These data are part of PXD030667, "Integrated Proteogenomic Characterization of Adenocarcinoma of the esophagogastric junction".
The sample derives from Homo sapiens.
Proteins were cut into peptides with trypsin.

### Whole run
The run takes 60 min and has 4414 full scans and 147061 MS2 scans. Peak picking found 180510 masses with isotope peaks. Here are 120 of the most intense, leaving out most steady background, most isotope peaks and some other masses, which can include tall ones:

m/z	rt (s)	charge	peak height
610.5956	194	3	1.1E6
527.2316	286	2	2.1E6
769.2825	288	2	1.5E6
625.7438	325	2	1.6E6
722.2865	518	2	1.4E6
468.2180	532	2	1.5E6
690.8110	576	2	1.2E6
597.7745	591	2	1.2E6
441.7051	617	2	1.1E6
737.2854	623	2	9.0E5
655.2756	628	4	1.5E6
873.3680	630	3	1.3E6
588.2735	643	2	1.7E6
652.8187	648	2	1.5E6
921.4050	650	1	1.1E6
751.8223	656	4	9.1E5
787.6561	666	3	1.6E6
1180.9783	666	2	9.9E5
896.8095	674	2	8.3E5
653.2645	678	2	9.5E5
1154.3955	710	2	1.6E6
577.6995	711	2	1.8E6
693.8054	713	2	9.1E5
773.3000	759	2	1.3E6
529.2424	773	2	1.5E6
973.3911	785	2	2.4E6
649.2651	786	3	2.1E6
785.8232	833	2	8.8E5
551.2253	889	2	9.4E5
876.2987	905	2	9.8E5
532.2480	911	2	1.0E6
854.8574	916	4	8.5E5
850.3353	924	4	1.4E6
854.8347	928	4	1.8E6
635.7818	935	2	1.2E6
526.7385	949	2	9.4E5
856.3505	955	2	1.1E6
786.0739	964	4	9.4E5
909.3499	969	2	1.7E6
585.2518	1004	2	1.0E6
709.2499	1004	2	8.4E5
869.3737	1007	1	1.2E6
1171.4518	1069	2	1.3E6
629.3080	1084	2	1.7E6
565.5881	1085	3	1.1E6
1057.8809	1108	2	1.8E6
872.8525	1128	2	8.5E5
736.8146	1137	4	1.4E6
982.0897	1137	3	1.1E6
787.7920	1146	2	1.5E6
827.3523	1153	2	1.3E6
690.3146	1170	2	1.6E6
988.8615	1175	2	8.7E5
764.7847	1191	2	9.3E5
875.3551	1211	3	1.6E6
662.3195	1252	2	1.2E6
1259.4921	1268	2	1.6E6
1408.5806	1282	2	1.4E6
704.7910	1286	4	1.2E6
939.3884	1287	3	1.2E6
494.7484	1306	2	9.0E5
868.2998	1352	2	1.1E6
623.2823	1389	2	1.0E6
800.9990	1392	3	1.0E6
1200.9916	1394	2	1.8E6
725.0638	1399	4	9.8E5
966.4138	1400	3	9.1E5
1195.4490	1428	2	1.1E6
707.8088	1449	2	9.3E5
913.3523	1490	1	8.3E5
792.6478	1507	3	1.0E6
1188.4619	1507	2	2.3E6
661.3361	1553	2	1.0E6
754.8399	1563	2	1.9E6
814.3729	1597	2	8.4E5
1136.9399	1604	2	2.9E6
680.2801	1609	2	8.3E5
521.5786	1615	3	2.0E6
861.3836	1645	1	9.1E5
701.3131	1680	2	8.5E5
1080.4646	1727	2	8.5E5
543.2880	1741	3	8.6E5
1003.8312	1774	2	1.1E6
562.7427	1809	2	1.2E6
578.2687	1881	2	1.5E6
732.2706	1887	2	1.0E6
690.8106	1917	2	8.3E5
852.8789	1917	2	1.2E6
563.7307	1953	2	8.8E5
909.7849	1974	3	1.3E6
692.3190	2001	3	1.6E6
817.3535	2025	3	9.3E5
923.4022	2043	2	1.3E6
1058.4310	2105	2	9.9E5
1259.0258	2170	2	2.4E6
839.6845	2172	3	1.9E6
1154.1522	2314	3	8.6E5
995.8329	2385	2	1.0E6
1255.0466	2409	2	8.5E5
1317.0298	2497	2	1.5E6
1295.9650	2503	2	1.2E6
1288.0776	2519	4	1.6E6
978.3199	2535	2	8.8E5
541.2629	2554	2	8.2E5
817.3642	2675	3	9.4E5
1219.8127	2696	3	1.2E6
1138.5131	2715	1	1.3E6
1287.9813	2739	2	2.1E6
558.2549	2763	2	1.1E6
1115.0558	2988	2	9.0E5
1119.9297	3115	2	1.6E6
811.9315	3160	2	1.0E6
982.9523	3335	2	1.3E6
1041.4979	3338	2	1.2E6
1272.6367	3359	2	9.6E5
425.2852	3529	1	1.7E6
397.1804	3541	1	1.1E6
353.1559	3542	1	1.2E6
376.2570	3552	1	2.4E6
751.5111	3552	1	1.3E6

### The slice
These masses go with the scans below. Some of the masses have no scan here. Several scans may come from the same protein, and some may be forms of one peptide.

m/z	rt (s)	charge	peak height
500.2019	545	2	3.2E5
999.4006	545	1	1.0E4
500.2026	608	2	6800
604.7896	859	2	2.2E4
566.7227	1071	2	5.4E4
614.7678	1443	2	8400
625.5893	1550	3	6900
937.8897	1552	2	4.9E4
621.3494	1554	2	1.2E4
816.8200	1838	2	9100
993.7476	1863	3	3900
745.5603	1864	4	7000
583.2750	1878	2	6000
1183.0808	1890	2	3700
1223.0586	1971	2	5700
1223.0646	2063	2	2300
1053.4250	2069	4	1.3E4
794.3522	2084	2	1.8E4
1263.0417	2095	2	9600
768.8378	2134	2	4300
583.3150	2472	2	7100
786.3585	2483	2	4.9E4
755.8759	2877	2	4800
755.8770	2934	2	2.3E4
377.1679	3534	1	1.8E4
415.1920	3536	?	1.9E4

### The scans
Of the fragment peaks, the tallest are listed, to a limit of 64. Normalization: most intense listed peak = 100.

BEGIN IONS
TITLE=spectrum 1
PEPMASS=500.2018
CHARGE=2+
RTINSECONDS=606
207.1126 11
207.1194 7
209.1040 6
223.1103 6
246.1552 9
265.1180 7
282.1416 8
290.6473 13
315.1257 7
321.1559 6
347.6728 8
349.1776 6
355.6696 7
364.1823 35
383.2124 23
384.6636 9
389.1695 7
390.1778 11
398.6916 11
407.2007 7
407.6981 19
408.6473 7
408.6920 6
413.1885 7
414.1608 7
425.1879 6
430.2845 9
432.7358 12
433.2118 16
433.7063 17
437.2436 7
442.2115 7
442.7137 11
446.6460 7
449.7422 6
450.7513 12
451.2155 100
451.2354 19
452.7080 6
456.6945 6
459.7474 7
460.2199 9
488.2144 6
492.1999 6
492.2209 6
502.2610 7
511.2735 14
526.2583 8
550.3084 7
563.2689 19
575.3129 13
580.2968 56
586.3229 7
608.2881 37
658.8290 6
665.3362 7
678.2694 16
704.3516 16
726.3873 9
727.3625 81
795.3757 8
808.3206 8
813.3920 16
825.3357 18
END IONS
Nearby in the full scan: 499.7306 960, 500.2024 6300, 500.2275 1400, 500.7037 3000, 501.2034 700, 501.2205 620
Fragment ions: 246.1552 (y2 +AR); 383.2124 (y3 +H); 511.2735 (y4 +Q); 678.2694 (y5 +S(ph)); 825.3357 (y6 +F); 456.6945 (y7^2 +S); 580.2968 (y5-98); 290.6473 (y5-98^2); 727.3625 (y6-98); 808.3206 (y6-17); 364.1823 (y6-98^2); 407.6981 (y7-98^2); 451.2155 (precursor-98^2); 209.1040 (internal HA)
Peptide candidates:
1. SSFS(ph)QHAR (prob. 99%)

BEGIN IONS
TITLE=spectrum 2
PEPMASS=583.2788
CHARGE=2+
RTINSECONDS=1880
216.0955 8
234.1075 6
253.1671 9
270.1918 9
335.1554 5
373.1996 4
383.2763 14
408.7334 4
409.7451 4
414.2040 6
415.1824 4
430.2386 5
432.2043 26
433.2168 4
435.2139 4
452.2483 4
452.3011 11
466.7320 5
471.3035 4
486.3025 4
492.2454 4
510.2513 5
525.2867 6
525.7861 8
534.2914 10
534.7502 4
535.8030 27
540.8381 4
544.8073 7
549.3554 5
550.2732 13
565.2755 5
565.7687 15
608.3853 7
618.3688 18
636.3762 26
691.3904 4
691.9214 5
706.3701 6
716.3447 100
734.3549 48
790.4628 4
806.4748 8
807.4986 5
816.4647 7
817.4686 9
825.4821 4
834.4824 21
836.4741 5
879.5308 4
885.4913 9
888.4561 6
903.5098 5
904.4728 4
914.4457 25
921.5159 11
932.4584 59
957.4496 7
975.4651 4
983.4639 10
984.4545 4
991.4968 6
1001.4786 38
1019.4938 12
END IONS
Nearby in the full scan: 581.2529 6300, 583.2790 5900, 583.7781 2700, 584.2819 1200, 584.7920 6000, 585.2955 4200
Fragment ions: 234.1075 (y2 +SQ); 335.1554 (y3 +T); 432.2043 (y4 +P); 270.1918 (b2 +LR); 383.2763 (b3 +L); 550.2732 (b4 +S(ph)); 734.3549 (b6 +PS); 932.4584 (b8 +PT); 466.7320 (b8^2); 1019.4938 (b9 +S); 510.2513 (b9^2); 216.0955 (y2-18); 415.1824 (y4-17); 253.1671 (b2-17); 452.3011 (b4-98); 549.3554 (b5-98); 636.3762 (b6-98); 716.3447 (b6-18); 834.4824 (b8-98); 914.4457 (b8-18); 921.5159 (b9-98); 1001.4786 (b9-18); 991.4968 (a9); 534.2914 (precursor-98^2)
Peptide candidates:
1. LRLS(ph)PSPTSQ (prob. 99%)

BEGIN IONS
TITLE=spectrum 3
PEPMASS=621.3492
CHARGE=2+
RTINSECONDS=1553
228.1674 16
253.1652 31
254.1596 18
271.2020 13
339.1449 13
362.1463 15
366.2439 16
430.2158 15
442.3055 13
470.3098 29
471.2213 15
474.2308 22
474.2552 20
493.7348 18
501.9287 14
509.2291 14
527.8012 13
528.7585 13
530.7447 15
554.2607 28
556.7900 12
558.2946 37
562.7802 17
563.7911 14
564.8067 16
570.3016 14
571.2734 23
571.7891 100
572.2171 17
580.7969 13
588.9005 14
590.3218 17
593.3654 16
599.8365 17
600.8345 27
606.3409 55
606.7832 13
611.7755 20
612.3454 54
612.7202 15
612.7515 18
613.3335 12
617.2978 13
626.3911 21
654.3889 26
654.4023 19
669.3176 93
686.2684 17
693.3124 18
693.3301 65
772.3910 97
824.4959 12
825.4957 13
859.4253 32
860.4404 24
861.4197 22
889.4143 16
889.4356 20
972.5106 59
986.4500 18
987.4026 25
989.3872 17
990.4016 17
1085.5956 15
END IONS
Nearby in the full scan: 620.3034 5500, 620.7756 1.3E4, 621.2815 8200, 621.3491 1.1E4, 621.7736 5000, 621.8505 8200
Fragment ions: 772.3910 (y7); 859.4253 (y8 +S); 430.2158 (y8^2); 972.5106 (y9 +L); 564.8067 (y10^2 +R); 470.3098 (b4); 654.3889 (b6 +PS); 474.2308 (y4-17); 570.3016 (y5-18); 571.2734 (y5-17); 253.1652 (b2-17); 366.2439 (b3-17); 612.3454 (precursor-18^2)
Peptide candidates:
1. LRLSPSPTSQR (prob. 99%)

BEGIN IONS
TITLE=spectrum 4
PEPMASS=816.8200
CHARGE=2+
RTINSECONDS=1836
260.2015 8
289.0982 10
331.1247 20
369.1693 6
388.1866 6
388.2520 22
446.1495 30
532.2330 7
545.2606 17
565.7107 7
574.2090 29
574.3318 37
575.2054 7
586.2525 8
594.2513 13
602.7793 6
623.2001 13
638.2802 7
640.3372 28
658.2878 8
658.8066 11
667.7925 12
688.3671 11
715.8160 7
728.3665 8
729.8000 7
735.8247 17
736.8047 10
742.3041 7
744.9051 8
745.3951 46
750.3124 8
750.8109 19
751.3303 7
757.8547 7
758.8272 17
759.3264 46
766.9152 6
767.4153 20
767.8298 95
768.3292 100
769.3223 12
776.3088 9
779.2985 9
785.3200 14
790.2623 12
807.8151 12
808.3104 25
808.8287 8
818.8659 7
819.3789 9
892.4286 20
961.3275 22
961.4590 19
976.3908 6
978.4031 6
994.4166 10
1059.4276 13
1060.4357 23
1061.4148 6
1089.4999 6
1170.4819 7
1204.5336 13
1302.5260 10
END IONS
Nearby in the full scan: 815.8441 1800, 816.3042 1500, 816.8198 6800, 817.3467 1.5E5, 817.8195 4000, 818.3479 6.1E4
Fragment ions: 260.2015 (y2 +IK); 388.2520 (y3 +Q); 574.3318 (y4 +W); 688.3671 (y5 +N); 745.3951 (y6 +G); 892.4286 (y7 +M(ox)); 1059.4276 (y8 +S(ph)); 594.2513 (y9^2 +Q); 1302.5260 (y10 +D); 331.1247 (b3 +SNE); 446.1495 (b4 +D); 574.2090 (b5 +Q); 728.3665 (y6-17); 961.4590 (y8-98); 1089.4999 (y9-98); 1170.4819 (y9-17); 545.2606 (y9-98^2); 1204.5336 (y10-98); 602.7793 (y10-98^2); 790.2623 (b7-98); 961.3275 (b9-98); 767.8298 (precursor-98^2); 807.8151 (precursor-18^2); 808.3104 (precursor-17^2); 768.3292 (precursor-98^2 M+1)
Peptide candidates:
1. SNEDQS(ph)M(ox)GNWQIK (prob. 99%)

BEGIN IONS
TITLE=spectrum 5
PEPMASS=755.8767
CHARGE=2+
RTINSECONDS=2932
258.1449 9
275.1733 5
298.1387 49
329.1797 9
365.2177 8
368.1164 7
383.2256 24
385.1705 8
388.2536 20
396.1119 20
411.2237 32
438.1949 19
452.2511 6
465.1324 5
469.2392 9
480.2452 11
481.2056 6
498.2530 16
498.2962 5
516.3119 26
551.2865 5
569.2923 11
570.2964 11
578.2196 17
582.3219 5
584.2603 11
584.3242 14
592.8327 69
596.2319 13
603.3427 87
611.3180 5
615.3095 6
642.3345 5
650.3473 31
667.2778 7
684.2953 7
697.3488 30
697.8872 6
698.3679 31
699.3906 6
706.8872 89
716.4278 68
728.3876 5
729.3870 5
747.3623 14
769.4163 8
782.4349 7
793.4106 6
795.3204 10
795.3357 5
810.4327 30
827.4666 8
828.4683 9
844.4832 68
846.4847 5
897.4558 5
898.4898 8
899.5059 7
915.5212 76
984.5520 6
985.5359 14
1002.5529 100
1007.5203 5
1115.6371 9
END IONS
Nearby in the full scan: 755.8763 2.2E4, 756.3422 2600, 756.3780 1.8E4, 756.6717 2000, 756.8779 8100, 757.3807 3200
Fragment ions: 275.1733 (y2 +QK); 388.2536 (y3 +L); 516.3119 (y4 +Q); 603.3427 (y5 +S); 716.4278 (y6 +L); 844.4832 (y7 +Q); 915.5212 (y8 +A); 1002.5529 (y9 +S); 1115.6371 (y10 +L); 396.1119 (b3 +IDS(ph)); 596.2319 (b5 +LS); 258.1449 (y2-17); 827.4666 (y7-17); 898.4898 (y8-17); 984.5520 (y9-18); 985.5359 (y9-17); 592.8327 (y11-98^2); 650.3473 (y12-98^2); 298.1387 (b3-98); 411.2237 (b4-98); 498.2530 (b5-98); 578.2196 (b5-18); 569.2923 (b6-98); 697.3488 (b7-98); 810.4327 (b8-98); 897.4558 (b9-98); 368.1164 (a3); 706.8872 (precursor-98^2); 747.3623 (precursor-17^2); 329.1797 (internal QLS)
Peptide candidates:
1. IDS(ph)LSAQLSQLQK (prob. 99%)

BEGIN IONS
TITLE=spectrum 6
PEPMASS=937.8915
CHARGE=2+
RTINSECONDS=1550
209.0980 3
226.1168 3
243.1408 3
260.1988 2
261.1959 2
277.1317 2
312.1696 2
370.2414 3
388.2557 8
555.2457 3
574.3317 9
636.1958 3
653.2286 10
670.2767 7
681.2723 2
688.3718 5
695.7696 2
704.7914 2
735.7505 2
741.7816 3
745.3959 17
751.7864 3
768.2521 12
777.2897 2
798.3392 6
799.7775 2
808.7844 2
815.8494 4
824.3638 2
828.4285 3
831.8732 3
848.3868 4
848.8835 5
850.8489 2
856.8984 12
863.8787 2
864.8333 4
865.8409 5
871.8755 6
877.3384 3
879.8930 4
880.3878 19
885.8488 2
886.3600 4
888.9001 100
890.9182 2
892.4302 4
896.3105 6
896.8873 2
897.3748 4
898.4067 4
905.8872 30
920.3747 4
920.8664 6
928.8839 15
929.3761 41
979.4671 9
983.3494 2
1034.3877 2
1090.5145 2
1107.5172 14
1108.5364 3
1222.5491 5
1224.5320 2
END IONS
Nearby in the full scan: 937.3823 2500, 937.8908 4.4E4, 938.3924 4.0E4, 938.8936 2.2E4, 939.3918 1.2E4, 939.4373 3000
Against scan 4, the neutral mass is about 242.14 Da heavier. The peaks in common include that scan's y2, y3, y4, y5, y6 and y7.
Fragment ions: 260.1988 (y2 +IK); 388.2557 (y3 +Q); 574.3317 (y4 +W); 688.3718 (y5 +N); 745.3959 (y6 +G); 892.4302 (y7 +M(ox)); 979.4671 (y8 +S); 1107.5172 (y9 +Q); 1222.5491 (y10 +D); 243.1408 (b2 +NK); 653.2286 (b5 +S(ph)NE); 768.2521 (b6 +D); 896.3105 (b7 +Q); 983.3494 (b8 +S); 864.8333 (b14^2); 370.2414 (y3-18); 828.4285 (y7-64); 831.8732 (y14-98^2); 226.1168 (b2-17); 312.1696 (b3-98); 555.2457 (b5-98); 636.1958 (b5-17); 670.2767 (b6-98); 798.3392 (b7-98); 735.7505 (b12-17^2); 799.7775 (b13-17^2); 815.8494 (b14-98^2); 888.9001 (precursor-98^2); 905.8872 (precursor-64^2); 928.8839 (precursor-18^2); 929.3761 (precursor-17^2)
Peptide candidates:
1. NKS(ph)NEDQSM(ox)GNWQIK (prob. 99%)

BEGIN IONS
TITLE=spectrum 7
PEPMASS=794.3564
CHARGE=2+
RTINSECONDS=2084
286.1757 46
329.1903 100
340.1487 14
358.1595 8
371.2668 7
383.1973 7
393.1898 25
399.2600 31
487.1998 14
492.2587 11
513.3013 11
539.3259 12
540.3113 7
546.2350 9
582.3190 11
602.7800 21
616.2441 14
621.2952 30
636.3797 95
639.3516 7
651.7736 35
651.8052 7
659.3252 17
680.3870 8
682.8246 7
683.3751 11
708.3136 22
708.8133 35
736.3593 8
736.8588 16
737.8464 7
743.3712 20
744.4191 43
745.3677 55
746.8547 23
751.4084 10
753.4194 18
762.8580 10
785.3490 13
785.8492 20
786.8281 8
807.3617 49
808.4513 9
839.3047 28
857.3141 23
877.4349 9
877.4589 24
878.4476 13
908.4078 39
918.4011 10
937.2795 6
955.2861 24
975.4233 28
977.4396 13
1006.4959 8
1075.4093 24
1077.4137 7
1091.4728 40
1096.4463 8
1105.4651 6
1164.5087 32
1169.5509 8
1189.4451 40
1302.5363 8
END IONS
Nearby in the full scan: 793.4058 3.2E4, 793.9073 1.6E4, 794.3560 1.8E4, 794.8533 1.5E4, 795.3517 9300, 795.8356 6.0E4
Fragment ions: 393.1898 (y3 +AM(ox)R); 492.2587 (y4 +V); 621.2952 (y5 +E); 807.3617 (y7 +GE); 908.4078 (y8 +T); 1075.4093 (y9 +S(ph)); 1189.4451 (y10 +N); 1302.5363 (y11 +I); 651.7736 (y11^2); 708.3136 (y12^2 +L); 286.1757 (b3 +TAL); 399.2600 (b4 +I); 513.3013 (b5 +N); 1096.4463 (b10); 329.1903 (y3-64); 743.3712 (y7-64); 977.4396 (y9-98); 1091.4728 (y10-98); 546.2350 (y10-98^2); 602.7800 (y11-98^2); 659.3252 (y12-98^2); 582.3190 (b6-98); 683.3751 (b7-98); 371.2668 (a4); 745.3677 (precursor-98^2); 785.3490 (precursor-18^2); 785.8492 (precursor-17^2); 340.1487 (internal EEV-18); 358.1595 (internal EEV); 708.8133 (y12^2 M+1)
Peptide candidates:
1. TALINS(ph)TGEEVAM(ox)R (prob. 99%)

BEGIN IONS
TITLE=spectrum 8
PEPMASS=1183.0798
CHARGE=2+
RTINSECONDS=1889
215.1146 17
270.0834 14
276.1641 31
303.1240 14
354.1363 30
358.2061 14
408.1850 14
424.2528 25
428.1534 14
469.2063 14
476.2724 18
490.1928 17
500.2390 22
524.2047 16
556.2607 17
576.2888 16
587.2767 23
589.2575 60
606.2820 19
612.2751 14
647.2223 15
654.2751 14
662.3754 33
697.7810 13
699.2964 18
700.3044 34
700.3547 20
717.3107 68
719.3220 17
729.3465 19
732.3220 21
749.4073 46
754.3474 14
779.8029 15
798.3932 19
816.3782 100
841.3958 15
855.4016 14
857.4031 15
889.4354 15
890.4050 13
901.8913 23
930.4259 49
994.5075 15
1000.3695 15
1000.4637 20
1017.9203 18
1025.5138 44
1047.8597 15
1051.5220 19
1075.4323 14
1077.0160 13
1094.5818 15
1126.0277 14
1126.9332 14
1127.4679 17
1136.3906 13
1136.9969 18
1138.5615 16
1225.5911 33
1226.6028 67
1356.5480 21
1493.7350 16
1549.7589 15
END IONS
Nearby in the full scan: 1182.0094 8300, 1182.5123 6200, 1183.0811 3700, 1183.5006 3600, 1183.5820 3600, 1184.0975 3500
Fragment ions: 276.1641 (y2 +TR); 662.3754 (y6); 749.4073 (y7 +S); 994.5075 (y10 +SSA); 1051.5220 (y11 +G); 1138.5615 (y12 +S); 1225.5911 (y13 +S); 1549.7589 (y17); 589.2575 (b8); 717.3107 (b9 +Q); 816.3782 (b10 +V); 930.4259 (b12 +GG); 358.2061 (y3-17); 699.2964 (b9-18)
Peptide candidates:
1. ASASGSGAQVGGPISSGSSASSVTVTR (prob. 90%)

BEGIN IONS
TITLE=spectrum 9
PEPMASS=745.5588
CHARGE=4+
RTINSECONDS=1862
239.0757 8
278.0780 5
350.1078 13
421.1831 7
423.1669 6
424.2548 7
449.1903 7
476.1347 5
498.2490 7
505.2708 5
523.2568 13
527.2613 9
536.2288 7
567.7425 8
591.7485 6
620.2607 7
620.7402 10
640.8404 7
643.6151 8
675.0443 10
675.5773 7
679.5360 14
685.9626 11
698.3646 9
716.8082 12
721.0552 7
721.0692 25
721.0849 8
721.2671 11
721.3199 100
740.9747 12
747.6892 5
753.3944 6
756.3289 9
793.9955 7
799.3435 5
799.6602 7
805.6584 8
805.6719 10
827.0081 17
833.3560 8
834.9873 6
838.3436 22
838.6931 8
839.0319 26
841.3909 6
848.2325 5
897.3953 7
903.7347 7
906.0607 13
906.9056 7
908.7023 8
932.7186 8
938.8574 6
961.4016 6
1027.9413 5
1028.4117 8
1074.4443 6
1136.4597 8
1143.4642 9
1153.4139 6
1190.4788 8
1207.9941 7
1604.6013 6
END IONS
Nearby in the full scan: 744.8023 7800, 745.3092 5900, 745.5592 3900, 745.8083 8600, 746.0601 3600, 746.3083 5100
Fragment ions: 505.2708 (y5); 527.2613 (y9^2); 841.3909 (y15^2); 1027.9413 (y18^2 +EDE); 838.3436 (y22^3); 897.3953 (y16-17^2); 350.1078 (b3-18); 239.0757 (a2); 721.0692 (precursor-98^4)
Peptide candidates:
1. S(ph)VTVVEDDEDEDGDDLLHHHHVSGSR (prob. 55%)

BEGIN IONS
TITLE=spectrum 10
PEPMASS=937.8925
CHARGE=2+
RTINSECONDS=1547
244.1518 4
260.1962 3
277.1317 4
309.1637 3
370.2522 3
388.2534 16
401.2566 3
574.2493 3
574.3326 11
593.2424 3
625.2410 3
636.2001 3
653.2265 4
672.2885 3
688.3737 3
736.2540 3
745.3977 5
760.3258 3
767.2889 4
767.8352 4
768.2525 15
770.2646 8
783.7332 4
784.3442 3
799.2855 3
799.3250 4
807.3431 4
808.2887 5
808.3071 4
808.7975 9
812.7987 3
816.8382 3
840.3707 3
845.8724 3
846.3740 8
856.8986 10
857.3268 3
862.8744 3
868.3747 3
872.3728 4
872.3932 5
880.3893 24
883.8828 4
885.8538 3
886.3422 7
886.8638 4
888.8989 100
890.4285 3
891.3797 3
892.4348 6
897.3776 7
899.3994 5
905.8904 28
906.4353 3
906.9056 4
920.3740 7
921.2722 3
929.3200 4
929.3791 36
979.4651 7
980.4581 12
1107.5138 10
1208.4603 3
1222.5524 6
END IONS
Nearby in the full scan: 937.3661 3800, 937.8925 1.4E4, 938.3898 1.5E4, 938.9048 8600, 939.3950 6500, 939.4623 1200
Same precursor as scan 6 and at about the same time. Shared peaks include that scan's y3, y4, y5, y6, y7, y8, y9 and y10.
Fragment ions: 260.1962 (y2 +IK); 388.2534 (y3 +Q); 574.3326 (y4 +W); 688.3737 (y5 +N); 745.3977 (y6 +G); 892.4348 (y7 +M(ox)); 979.4651 (y8 +S); 1107.5138 (y9 +Q); 1222.5524 (y10 +D); 653.2265 (b5); 768.2525 (b6 +D); 808.2887 (b13^2); 767.8352 (y13-98^2); 808.3071 (y13-17^2); 636.2001 (b5-17); 799.2855 (b13-18^2); 888.8989 (precursor-98^2); 905.8904 (precursor-64^2); 929.3791 (precursor-17^2); 808.7975 (b13^2 M+1)
Peptide candidates:
1. NKS(ph)NEDQSM(ox)GNWQIK (prob. 99%)

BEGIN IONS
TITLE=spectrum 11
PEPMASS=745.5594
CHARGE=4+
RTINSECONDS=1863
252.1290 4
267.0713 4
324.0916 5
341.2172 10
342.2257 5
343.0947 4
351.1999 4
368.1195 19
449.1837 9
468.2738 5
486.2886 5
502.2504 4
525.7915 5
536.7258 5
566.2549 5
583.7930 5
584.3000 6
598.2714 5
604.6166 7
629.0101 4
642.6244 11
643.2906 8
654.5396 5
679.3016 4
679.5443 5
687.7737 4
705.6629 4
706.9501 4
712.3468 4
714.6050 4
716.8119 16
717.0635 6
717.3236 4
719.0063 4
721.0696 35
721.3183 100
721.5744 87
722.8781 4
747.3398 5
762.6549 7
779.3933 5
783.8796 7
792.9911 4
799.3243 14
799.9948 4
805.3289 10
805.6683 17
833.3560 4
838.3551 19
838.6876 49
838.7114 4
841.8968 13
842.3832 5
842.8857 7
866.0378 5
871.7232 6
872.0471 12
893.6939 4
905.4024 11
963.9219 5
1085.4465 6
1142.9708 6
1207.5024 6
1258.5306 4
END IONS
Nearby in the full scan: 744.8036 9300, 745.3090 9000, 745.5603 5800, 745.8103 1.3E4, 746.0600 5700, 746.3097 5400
Fragment ions: 779.3933 (y7); 583.7930 (y10^2 +LHH); 783.8796 (y14^2); 642.6244 (y17^3 +DED); 1085.4465 (y19^2 +DE); 1142.9708 (y20^2 +D); 1207.5024 (y21^2 +E); 805.3289 (y21^3); 838.3551 (y22^3 +V); 267.0713 (b2 +S(ph)V); 368.1195 (b3 +T); 566.2549 (b5 +VV); 449.1837 (b4-18); 468.2738 (b5-98); 712.3468 (b7-98); 721.0696 (precursor-98^4); 584.3000 (y10^2 M+1); 721.3183 (precursor-98^4 M+1); 721.5744 (precursor-98^4 M+2); 805.6683 (y21^3 M+1); 838.6876 (y22^3 M+1)
Peptide candidates:
1. S(ph)VTVVEDDEDEDGDDLLHHHHVSGSR (prob. 85%)

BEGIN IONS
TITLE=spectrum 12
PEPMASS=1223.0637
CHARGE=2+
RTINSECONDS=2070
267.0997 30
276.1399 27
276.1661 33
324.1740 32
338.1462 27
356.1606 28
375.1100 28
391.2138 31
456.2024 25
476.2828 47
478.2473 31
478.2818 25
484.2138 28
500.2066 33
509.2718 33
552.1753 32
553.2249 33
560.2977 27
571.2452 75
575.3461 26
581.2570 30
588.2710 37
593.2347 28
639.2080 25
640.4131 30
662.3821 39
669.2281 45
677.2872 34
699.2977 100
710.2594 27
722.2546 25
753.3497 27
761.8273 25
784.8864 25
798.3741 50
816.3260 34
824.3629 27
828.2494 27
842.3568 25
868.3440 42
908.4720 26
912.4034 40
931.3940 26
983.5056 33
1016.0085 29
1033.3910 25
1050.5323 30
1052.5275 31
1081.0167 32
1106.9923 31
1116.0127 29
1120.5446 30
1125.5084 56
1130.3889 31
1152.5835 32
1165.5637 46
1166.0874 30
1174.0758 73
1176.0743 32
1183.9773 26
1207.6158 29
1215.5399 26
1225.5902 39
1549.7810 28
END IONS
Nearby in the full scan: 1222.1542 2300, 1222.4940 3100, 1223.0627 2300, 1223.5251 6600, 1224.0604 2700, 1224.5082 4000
Fragment ions: 276.1661 (y2 +TR); 476.2828 (y4 +TV); 575.3461 (y5 +V); 662.3821 (y6 +S); 1225.5902 (y13); 1549.7810 (y17); 669.2281 (b8); 1120.5446 (y12-18); 1016.0085 (y23-98^2); 356.1606 (b5-18); 500.2066 (b7-98); 571.2452 (b8-98); 699.2977 (b9-98); 798.3741 (b10-98); 1174.0758 (precursor-98^2)
Peptide candidates:
1. ASASGS(ph)GAQVGGPISSGSSASSVTVTR (prob. 50%)
2. ASAS(ph)GSGAQVGGPISSGSSASSVTVTR (prob. 25%)
3. AS(ph)ASGSGAQVGGPISSGSSASSVTVTR (prob. 15%)
The peaks do not settle the modification site.

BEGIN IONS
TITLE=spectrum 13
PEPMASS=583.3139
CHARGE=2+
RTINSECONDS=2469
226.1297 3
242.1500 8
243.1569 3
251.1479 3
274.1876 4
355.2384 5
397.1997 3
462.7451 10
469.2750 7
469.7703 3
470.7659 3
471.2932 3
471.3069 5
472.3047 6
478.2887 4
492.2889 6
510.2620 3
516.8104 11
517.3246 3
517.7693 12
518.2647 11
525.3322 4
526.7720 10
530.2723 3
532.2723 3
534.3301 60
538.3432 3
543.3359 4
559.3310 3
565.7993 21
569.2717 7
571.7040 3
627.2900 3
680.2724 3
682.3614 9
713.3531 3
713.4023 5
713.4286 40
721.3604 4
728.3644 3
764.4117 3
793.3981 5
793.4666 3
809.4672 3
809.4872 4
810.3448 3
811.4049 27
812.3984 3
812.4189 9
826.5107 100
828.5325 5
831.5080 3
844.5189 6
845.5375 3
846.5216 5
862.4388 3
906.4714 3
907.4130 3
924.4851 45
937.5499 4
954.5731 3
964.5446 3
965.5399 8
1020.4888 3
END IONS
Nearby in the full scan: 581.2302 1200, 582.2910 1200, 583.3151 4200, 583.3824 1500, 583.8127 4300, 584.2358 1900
Fragment ions: 274.1876 (y2 +VR); 569.2717 (y4 +S(ph)K); 682.3614 (y5 +L); 811.4049 (y6 +E); 924.4851 (y7 +L); 462.7451 (y7^2); 526.7720 (y8^2 +Q); 242.1500 (b2 +LQ); 355.2384 (b3 +L); 471.3069 (y4-98); 713.4286 (y6-98); 793.3981 (y6-18); 397.1997 (y6-18^2); 826.5107 (y7-98); 906.4714 (y7-18); 954.5731 (y8-98); 517.7693 (y8-18^2); 518.2647 (y8-17^2); 534.3301 (precursor-98^2)
Peptide candidates:
1. LQLELS(ph)KVR (prob. 99%)

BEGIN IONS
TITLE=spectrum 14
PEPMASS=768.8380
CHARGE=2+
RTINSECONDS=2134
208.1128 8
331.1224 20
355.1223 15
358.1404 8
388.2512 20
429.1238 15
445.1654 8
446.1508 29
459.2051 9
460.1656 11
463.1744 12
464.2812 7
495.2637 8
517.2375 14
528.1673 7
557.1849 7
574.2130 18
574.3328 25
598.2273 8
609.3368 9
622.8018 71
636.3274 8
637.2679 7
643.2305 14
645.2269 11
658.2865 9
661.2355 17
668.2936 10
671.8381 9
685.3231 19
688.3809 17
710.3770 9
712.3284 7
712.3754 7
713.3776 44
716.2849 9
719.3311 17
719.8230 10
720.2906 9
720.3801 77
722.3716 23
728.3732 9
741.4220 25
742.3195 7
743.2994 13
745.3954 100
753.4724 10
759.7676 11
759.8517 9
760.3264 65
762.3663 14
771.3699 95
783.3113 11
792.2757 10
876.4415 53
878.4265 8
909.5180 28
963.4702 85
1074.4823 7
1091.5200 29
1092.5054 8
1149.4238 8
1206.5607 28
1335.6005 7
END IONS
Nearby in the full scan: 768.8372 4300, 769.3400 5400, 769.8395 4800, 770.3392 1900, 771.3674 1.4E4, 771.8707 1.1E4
Compared with scan 4, the neutral mass is about 95.96 Da lighter. Recurring here: that scan's b3, b4, b5, y3, y4, y5 and y6. Shifted by that mass: that scan's y8 to 963.4702, y10 to 1206.5607.
Fragment ions: 388.2512 (y3 +QIK); 574.3328 (y4 +W); 688.3809 (y5 +N); 745.3954 (y6 +G); 876.4415 (y7 +M); 963.4702 (y8 +S); 1091.5200 (y9 +Q); 1206.5607 (y10 +D); 1335.6005 (y11 +E); 668.2936 (y11^2); 331.1224 (b3 +SNE); 446.1508 (b4 +D); 574.2130 (b5 +Q); 661.2355 (b6 +S); 792.2757 (b7 +M); 1149.4238 (b10 +GNW); 728.3732 (y6-17); 1074.4823 (y9-17); 429.1238 (b4-17); 557.1849 (b5-17); 643.2305 (b6-18); 760.3264 (precursor-17^2); 460.1656 (internal EDQS)
Peptide candidates:
1. SNEDQSMGNWQIK (prob. 99%)

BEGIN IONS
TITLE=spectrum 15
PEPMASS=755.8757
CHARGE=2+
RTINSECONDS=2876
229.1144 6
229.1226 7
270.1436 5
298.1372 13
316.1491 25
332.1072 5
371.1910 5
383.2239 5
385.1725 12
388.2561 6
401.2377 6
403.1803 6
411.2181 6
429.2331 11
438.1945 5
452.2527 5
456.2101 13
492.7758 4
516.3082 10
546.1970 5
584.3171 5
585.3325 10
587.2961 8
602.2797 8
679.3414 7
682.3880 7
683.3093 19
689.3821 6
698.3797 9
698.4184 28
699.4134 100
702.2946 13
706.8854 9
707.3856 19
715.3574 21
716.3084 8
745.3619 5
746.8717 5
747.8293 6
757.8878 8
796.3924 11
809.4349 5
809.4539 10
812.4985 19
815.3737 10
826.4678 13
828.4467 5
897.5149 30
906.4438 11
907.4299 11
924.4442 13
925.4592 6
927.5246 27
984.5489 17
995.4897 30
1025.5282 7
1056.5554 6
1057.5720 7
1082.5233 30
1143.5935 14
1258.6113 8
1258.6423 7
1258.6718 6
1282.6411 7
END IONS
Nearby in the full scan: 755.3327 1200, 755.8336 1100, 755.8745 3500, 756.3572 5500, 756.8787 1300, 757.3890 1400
Fragment ions: 388.2561 (y3 +LQK); 516.3082 (y4 +Q); 683.3093 (y5 +S(ph)); 796.3924 (y6 +L); 924.4442 (y7 +Q); 995.4897 (y8 +A); 1082.5233 (y9 +S); 1282.6411 (y11 +SL); 229.1144 (b2 +ID); 316.1491 (b3 +S); 429.2331 (b4 +L); 587.2961 (b6 +SA); 715.3574 (b7 +Q); 828.4467 (b8 +L); 585.3325 (y5-98); 698.4184 (y6-98); 826.4678 (y7-98); 906.4438 (y7-18); 907.4299 (y7-17); 897.5149 (y8-98); 984.5489 (y9-98); 492.7758 (y9-98^2); 298.1372 (b3-18); 411.2181 (b4-18); 1025.5282 (b10-98); 401.2377 (a4); 706.8854 (precursor-98^2); 746.8717 (precursor-18^2); 403.1803 (internal DSLS)
Peptide candidates:
1. IDSLSAQLS(ph)QLQK (prob. 99%)

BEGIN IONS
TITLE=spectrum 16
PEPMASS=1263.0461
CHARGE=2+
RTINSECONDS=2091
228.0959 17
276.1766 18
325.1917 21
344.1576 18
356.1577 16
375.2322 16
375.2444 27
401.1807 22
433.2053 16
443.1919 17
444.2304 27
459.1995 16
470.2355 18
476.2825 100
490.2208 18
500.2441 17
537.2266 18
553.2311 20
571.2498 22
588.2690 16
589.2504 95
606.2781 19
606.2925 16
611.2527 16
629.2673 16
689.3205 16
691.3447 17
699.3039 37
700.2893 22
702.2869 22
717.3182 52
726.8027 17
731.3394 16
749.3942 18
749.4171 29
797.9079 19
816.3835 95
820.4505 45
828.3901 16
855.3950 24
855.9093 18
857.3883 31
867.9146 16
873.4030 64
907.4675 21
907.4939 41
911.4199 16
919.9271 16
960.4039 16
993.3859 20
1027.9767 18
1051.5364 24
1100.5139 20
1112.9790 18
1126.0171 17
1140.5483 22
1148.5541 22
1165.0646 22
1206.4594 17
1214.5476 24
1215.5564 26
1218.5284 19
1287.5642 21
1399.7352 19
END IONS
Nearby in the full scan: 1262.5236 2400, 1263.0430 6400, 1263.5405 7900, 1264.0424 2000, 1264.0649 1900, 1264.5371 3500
Against scan 8, this peptide measures about 159.93 Da heavier. Recurring here: scan 8's b8, b9, b10, y7 and y11.
Fragment ions: 375.2322 (y3 +VTR); 476.2825 (y4 +T); 749.4171 (y7 +SSV); 820.4505 (y8 +A); 907.4939 (y9 +S); 1051.5364 (y11 +GS); 1218.5284 (y12 +S(ph)); 589.2504 (b8); 717.3182 (b9 +Q); 816.3835 (b10 +V); 873.4030 (b11 +G); 1140.5483 (b14 +GPI); 1287.5642 (y13-98); 855.9093 (y18-98^2); 919.9271 (y19-98^2); 960.4039 (y19-17^2); 356.1577 (b5-18); 443.1919 (b6-18); 571.2498 (b8-18); 699.3039 (b9-18); 700.2893 (b9-17); 855.3950 (b11-18); 689.3205 (a9); 344.1576 (internal SGAQ)
Peptide candidates:
1. ASASGSGAQVGGPIS(ph)S(ph)GSSASSVTVTR (prob. 85%)

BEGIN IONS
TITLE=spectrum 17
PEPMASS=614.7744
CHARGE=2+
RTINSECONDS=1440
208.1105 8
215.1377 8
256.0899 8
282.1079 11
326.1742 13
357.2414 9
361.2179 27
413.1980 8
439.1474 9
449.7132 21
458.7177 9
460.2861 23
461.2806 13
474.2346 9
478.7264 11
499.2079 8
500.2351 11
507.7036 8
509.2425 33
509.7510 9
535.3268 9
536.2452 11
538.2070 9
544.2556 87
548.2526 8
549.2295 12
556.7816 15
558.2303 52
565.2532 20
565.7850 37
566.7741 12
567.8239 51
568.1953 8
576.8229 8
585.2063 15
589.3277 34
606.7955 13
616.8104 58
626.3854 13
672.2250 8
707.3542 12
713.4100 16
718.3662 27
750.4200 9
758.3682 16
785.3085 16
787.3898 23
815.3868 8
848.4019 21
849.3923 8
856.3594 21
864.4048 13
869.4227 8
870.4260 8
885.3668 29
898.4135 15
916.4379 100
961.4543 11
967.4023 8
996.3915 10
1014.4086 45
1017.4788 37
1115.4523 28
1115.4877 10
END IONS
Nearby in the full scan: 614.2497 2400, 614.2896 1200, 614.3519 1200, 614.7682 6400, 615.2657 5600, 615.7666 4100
Fragment ions: 361.2179 (y3 +VSR); 460.2861 (y4 +V); 589.3277 (y5 +E); 718.3662 (y6 +E); 885.3668 (y7 +S(ph)); 1014.4086 (y8 +E); 507.7036 (y8^2); 1115.4523 (y9 +T); 558.2303 (y9^2); 215.1377 (b2 +IT); 967.4023 (b8); 787.3898 (y7-98); 916.4379 (y8-98); 996.3915 (y8-18); 458.7177 (y8-98^2); 1017.4788 (y9-98); 509.2425 (y9-98^2); 549.2295 (y9-18^2); 413.1980 (b4-98); 869.4227 (b8-98); 565.7850 (precursor-98^2); 870.4260 (b8-98 M+1)
Peptide candidates:
1. ITES(ph)EEVVSR (prob. 99%)

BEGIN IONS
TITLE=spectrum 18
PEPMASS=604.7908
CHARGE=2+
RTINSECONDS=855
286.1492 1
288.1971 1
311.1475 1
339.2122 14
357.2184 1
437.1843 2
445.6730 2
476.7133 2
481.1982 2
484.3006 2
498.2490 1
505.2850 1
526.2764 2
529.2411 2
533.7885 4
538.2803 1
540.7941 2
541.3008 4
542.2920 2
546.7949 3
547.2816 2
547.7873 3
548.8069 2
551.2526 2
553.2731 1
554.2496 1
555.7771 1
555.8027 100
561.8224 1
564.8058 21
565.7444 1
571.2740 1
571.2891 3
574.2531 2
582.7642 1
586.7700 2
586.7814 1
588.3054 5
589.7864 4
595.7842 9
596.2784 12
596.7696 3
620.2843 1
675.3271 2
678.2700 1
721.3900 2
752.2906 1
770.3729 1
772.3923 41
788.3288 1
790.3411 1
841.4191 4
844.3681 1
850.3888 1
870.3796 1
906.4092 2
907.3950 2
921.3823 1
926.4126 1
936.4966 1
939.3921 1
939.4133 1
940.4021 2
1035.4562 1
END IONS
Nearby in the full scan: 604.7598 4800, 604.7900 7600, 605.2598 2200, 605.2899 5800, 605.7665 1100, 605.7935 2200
Compared with scan 3, this peptide measures about 33.12 Da lighter. The peaks in common include that scan's y7. Shifted by that mass: scan 3's b4 to 437.1843 (b3 here), y9 to 939.3921 (y8 here).
Fragment ions: 588.3054 (y5); 772.3923 (y7 +PS); 939.3921 (y8 +S(ph)); 437.1843 (b3 +RLS(ph)); 311.1475 (b5^2 +PS); 906.4092 (b8 +PTS); 286.1492 (y2-17); 571.2891 (y5-17); 841.4191 (y8-98); 921.3823 (y8-18); 1035.4562 (y9-17); 339.2122 (b3-98); 721.3900 (b7-98); 936.4966 (b9-98); 555.8027 (precursor-98^2); 595.7842 (precursor-18^2); 596.2784 (precursor-17^2)
Peptide candidates:
1. RLS(ph)PSPTSQR (prob. 99%)

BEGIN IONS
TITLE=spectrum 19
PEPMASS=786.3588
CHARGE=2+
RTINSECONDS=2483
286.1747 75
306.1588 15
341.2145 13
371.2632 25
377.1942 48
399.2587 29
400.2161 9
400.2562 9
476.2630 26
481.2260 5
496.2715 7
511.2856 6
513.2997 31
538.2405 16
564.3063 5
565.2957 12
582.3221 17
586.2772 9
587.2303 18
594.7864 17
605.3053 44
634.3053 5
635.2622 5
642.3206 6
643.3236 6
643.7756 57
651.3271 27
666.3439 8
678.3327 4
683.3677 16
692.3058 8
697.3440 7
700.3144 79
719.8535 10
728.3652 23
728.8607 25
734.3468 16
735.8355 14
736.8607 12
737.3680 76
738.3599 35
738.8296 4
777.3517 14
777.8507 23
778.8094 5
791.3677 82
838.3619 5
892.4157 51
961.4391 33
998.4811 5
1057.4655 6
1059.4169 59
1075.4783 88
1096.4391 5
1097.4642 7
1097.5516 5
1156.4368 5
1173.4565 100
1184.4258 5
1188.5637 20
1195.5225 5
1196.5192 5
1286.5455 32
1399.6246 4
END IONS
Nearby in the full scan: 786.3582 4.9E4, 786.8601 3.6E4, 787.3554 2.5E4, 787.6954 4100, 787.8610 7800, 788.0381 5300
Against scan 7, the neutral mass is about 16.00 Da lighter. Shared peaks include scan 7's b3, b4, b5 and b10. Moved by the same mass: that scan's y3 to 377.1942, y4 to 476.2630, y5 to 605.3053, y7 to 791.3677, y8 to 892.4157.
Fragment ions: 306.1588 (y2 +MR); 377.1942 (y3 +A); 476.2630 (y4 +V); 605.3053 (y5 +E); 734.3468 (y6 +E); 791.3677 (y7 +G); 892.4157 (y8 +T); 1059.4169 (y9 +S(ph)); 1173.4565 (y10 +N); 587.2303 (y10^2); 1286.5455 (y11 +I); 643.7756 (y11^2); 1399.6246 (y12 +L); 700.3144 (y12^2); 735.8355 (y13^2 +A); 286.1747 (b3 +TAL); 399.2587 (b4 +I); 513.2997 (b5 +N); 838.3619 (b8 +S(ph)TG); 1096.4391 (b10 +EE); 1195.5225 (b11 +V); 961.4391 (y9-98); 481.2260 (y9-98^2); 1075.4783 (y10-98); 1156.4368 (y10-17); 538.2405 (y10-98^2); 1188.5637 (y11-98); 594.7864 (y11-98^2); 635.2622 (y11-17^2); 651.3271 (y12-98^2); 496.2715 (b5-17); 582.3221 (b6-98); 683.3677 (b7-98); 998.4811 (b10-98); 1097.5516 (b11-98); 371.2632 (a4); 737.3680 (precursor-98^2); 777.3517 (precursor-18^2); 777.8507 (precursor-17^2); 341.2145 (internal LIN); 1196.5192 (b11 M+1)
Peptide candidates:
1. TALINS(ph)TGEEVAMR (prob. 99%)

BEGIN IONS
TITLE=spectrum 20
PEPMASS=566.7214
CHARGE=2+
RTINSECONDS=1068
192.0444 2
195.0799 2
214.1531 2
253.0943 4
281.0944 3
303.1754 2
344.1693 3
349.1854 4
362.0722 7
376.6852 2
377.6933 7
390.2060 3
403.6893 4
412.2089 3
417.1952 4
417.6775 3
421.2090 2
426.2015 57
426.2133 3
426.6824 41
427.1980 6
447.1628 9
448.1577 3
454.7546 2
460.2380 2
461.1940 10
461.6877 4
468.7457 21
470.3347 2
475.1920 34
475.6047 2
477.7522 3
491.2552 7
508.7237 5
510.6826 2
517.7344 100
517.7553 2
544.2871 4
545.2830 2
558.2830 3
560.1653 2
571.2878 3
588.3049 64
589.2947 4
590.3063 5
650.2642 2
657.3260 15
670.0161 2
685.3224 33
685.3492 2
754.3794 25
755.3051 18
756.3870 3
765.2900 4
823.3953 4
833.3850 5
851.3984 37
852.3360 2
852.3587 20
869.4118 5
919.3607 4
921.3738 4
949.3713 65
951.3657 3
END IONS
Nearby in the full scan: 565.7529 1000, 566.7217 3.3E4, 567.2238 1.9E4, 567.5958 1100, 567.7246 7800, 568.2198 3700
Fragment ions: 303.1754 (y2 +QR); 390.2060 (y3 +S); 491.2552 (y4 +T); 588.3049 (y5 +P); 755.3051 (y6 +S(ph)); 852.3587 (y7 +P); 426.6824 (y7^2); 571.2878 (y5-17); 657.3260 (y6-98); 754.3794 (y7-98); 377.6933 (y7-98^2); 417.6775 (y7-18^2); 921.3738 (y8-98); 461.1940 (y8-98^2); 447.1628 (b4-98); 253.0943 (a2); 517.7344 (precursor-98^2)
Peptide candidates:
1. LS(ph)PS(ph)PTSQR (prob. 99%)

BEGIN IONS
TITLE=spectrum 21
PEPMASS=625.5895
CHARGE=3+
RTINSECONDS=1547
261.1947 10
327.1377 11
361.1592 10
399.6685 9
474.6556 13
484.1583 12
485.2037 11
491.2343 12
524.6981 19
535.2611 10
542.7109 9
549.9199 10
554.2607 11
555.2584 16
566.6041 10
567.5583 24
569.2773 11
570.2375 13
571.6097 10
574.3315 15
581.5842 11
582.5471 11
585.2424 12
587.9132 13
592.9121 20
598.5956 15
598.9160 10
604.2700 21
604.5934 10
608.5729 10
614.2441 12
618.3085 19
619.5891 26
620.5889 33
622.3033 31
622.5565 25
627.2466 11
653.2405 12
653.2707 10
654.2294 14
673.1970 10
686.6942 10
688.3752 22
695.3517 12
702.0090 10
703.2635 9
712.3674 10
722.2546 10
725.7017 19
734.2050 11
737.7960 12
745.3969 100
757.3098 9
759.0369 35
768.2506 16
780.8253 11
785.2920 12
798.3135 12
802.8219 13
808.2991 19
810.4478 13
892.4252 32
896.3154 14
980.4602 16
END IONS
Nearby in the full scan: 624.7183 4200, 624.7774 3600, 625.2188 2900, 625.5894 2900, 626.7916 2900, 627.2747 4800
The same neutral mass as scan 6, in a different charge state and at about the same time. Shared peaks include that scan's b5, b6, b7, y4, y5, y6 and y7.
Fragment ions: 574.3315 (y4); 688.3752 (y5 +N); 745.3969 (y6 +G); 892.4252 (y7 +M(ox)); 554.2607 (y9^2 +QS); 653.2405 (b5); 768.2506 (b6 +D); 896.3154 (b7 +Q); 808.2991 (b13^2); 555.2584 (b5-98); 399.6685 (b7-98^2); 619.5891 (precursor-18^3)
Peptide candidates:
1. NKS(ph)NEDQSM(ox)GNWQIK (prob. 99%)

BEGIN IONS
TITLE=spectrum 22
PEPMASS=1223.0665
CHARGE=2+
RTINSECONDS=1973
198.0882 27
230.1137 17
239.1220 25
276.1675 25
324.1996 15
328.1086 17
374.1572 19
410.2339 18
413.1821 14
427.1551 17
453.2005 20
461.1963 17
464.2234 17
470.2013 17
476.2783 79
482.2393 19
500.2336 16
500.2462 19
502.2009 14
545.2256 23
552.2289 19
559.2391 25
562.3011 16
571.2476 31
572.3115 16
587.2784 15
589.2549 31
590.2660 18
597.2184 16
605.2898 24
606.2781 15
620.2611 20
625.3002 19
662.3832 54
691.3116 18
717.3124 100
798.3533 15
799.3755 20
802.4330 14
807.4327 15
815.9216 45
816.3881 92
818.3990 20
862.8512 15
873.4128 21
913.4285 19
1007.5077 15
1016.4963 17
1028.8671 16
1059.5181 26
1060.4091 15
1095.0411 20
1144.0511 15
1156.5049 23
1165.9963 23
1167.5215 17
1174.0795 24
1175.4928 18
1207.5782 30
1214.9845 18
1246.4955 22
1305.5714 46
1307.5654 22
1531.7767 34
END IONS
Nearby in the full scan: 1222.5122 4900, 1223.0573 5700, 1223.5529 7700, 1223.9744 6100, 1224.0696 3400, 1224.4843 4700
Against scan 16, this peptide measures about 79.96 Da lighter. The peaks in common include that scan's b8, b9, b10, b11 and y4.
Fragment ions: 276.1675 (y2 +TR); 476.2783 (y4 +TV); 662.3832 (y6 +SV); 1305.5714 (y13); 1144.0511 (y25^2); 230.1137 (b3 +ASA); 461.1963 (b6 +SGS); 589.2549 (b8 +GA); 717.3124 (b9 +Q); 816.3881 (b10 +V); 873.4128 (b11 +G); 802.4330 (y8-98); 1207.5782 (y13-98); 1531.7767 (y17-98); 815.9216 (y18-98^2); 1059.5181 (y24-98^2); 1095.0411 (y25-98^2); 571.2476 (b8-18); 1174.0795 (precursor-98^2)
Peptide candidates:
1. ASASGSGAQVGGPISSGSSAS(ph)SVTVTR (prob. 50%)
2. ASASGSGAQVGGPISSGSS(ph)ASSVTVTR (prob. 20%)
3. ASASGSGAQVGGPISSGS(ph)SASSVTVTR (prob. 10%)
The peaks do not settle the modification site.

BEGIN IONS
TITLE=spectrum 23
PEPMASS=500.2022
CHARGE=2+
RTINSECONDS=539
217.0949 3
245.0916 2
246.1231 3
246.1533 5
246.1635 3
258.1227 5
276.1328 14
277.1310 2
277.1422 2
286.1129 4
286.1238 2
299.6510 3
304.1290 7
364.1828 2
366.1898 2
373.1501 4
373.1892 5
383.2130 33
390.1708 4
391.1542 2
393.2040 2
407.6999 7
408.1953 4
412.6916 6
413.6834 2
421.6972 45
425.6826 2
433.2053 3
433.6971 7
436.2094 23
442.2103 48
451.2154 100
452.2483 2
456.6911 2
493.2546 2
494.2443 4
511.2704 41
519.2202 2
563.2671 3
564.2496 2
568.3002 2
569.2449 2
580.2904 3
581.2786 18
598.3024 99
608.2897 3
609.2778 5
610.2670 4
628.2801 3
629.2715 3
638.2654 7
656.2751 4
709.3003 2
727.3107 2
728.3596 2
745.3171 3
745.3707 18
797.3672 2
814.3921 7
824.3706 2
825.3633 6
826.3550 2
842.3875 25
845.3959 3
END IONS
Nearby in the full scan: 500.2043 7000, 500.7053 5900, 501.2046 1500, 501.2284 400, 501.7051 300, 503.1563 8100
Same precursor as scan 1. A modification may sit on another residue here, which would move the fragments between the two sites. Recurring here: that scan's y2, y3, y4 and y7^2.
Fragment ions: 246.1533 (y2 +AR); 383.2130 (y3 +H); 511.2704 (y4 +Q); 598.3024 (y5 +S); 745.3707 (y6 +F); 373.1892 (y6^2); 456.6911 (y7^2 +S(ph)); 366.1898 (y3-17); 494.2443 (y4-17); 580.2904 (y5-18); 581.2786 (y5-17); 364.1828 (y6-18^2); 814.3921 (y7-98); 407.6999 (y7-98^2); 304.1290 (b3-98); 519.2202 (b5-98); 656.2751 (b6-98); 727.3107 (b7-98); 451.2154 (precursor-98^2)
Peptide candidates:
1. SS(ph)FSQHAR (prob. 98%)

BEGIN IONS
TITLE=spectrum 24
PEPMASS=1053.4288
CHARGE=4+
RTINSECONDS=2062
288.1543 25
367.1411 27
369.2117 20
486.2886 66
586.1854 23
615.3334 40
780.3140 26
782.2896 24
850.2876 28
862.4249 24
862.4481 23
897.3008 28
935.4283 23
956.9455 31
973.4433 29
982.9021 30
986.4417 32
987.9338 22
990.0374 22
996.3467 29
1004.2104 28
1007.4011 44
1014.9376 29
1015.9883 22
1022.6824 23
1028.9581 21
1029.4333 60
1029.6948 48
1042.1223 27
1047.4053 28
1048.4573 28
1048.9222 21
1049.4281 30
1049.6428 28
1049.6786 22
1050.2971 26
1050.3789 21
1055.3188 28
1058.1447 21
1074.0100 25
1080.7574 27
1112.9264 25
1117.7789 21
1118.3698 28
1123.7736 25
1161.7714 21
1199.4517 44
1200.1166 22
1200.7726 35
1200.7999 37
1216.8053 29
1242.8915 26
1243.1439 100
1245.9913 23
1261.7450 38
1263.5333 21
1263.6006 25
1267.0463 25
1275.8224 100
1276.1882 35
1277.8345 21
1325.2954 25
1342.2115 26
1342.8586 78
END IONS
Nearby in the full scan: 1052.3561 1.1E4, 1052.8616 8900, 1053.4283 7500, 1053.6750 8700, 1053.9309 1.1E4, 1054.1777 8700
Fragment ions: 862.4481 (y7); 1199.4517 (y31^3); 1342.2115 (y35^3); 288.1543 (b3 +SVT); 486.2886 (b5 +VV); 615.3334 (b6 +E); 369.2117 (b4-18); 1048.9222 (precursor-18^4)
Peptide candidates:
1. SVTVVEDDEDEDGDDLLHHHHGSHC(cam)SSS(ph)GDPAEYNLR (prob. 25%)
2. SVTVVEDDEDEDGDDLLHHHHGSHC(cam)SS(ph)SGDPAEYNLR (prob. 20%)
3. SVTVVEDDEDEDGDDLLHHHHGSHC(cam)S(ph)SSGDPAEYNLR (prob. 10%)
The peaks do not settle the modification site.

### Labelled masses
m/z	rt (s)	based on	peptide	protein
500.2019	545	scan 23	SS(ph)FSQHAR	LMNA
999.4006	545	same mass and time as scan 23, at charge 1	SS(ph)FSQHAR	LMNA
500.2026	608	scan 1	SSFS(ph)QHAR	LMNA
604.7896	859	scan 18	RLS(ph)PSPTSQR	LMNA
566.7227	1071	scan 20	LS(ph)PS(ph)PTSQR	LMNA
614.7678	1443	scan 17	ITES(ph)EEVVSR	LMNA
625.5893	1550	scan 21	NKS(ph)NEDQSM(ox)GNWQIK	LMNA
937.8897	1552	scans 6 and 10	NKS(ph)NEDQSM(ox)GNWQIK	LMNA
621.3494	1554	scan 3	LRLSPSPTSQR	LMNA
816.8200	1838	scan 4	SNEDQS(ph)M(ox)GNWQIK	LMNA
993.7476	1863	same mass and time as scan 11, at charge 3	S(ph)VTVVEDDEDEDGDDLLHHHHVSGSR	a variant or close relative of LMNA
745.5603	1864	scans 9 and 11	S(ph)VTVVEDDEDEDGDDLLHHHHVSGSR	a variant or close relative of LMNA
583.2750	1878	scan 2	LRLS(ph)PSPTSQ	LMNA
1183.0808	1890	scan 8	ASASGSGAQVGGPISSGSSASSVTVTR	LMNA
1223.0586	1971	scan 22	ASASGSGAQVGGPISSGSSAS(ph)SVTVTR (site uncertain)	LMNA
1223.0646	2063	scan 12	ASASGS(ph)GAQVGGPISSGSSASSVTVTR (site uncertain)	LMNA
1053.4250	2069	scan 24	SVTVVEDDEDEDGDDLLHHHHGSHC(cam)SSS(ph)GDPAEYNLR (only a guess)	LMNA, if the peptide is right
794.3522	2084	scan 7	TALINS(ph)TGEEVAM(ox)R	LMNA
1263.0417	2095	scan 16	ASASGSGAQVGGPIS(ph)S(ph)GSSASSVTVTR	LMNA
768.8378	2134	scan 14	SNEDQSMGNWQIK	LMNA
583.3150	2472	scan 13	LQLELS(ph)KVR	LMNA
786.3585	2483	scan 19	TALINS(ph)TGEEVAMR	LMNA
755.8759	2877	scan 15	IDSLSAQLS(ph)QLQK	LMNA
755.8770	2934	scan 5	IDS(ph)LSAQLSQLQK	LMNA
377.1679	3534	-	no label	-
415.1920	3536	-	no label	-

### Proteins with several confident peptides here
- Scans 1, 2, 3, 4, 5, 6, 7, 8, 10, 11, 12, 13, 14, 15, 16, 17, 18, 19, 20, 21, 22 and 23: 13 peptides of Prelamin-A/C (LMNA, P02545) or of its close relatives. Scans 9 and 24 may belong here too.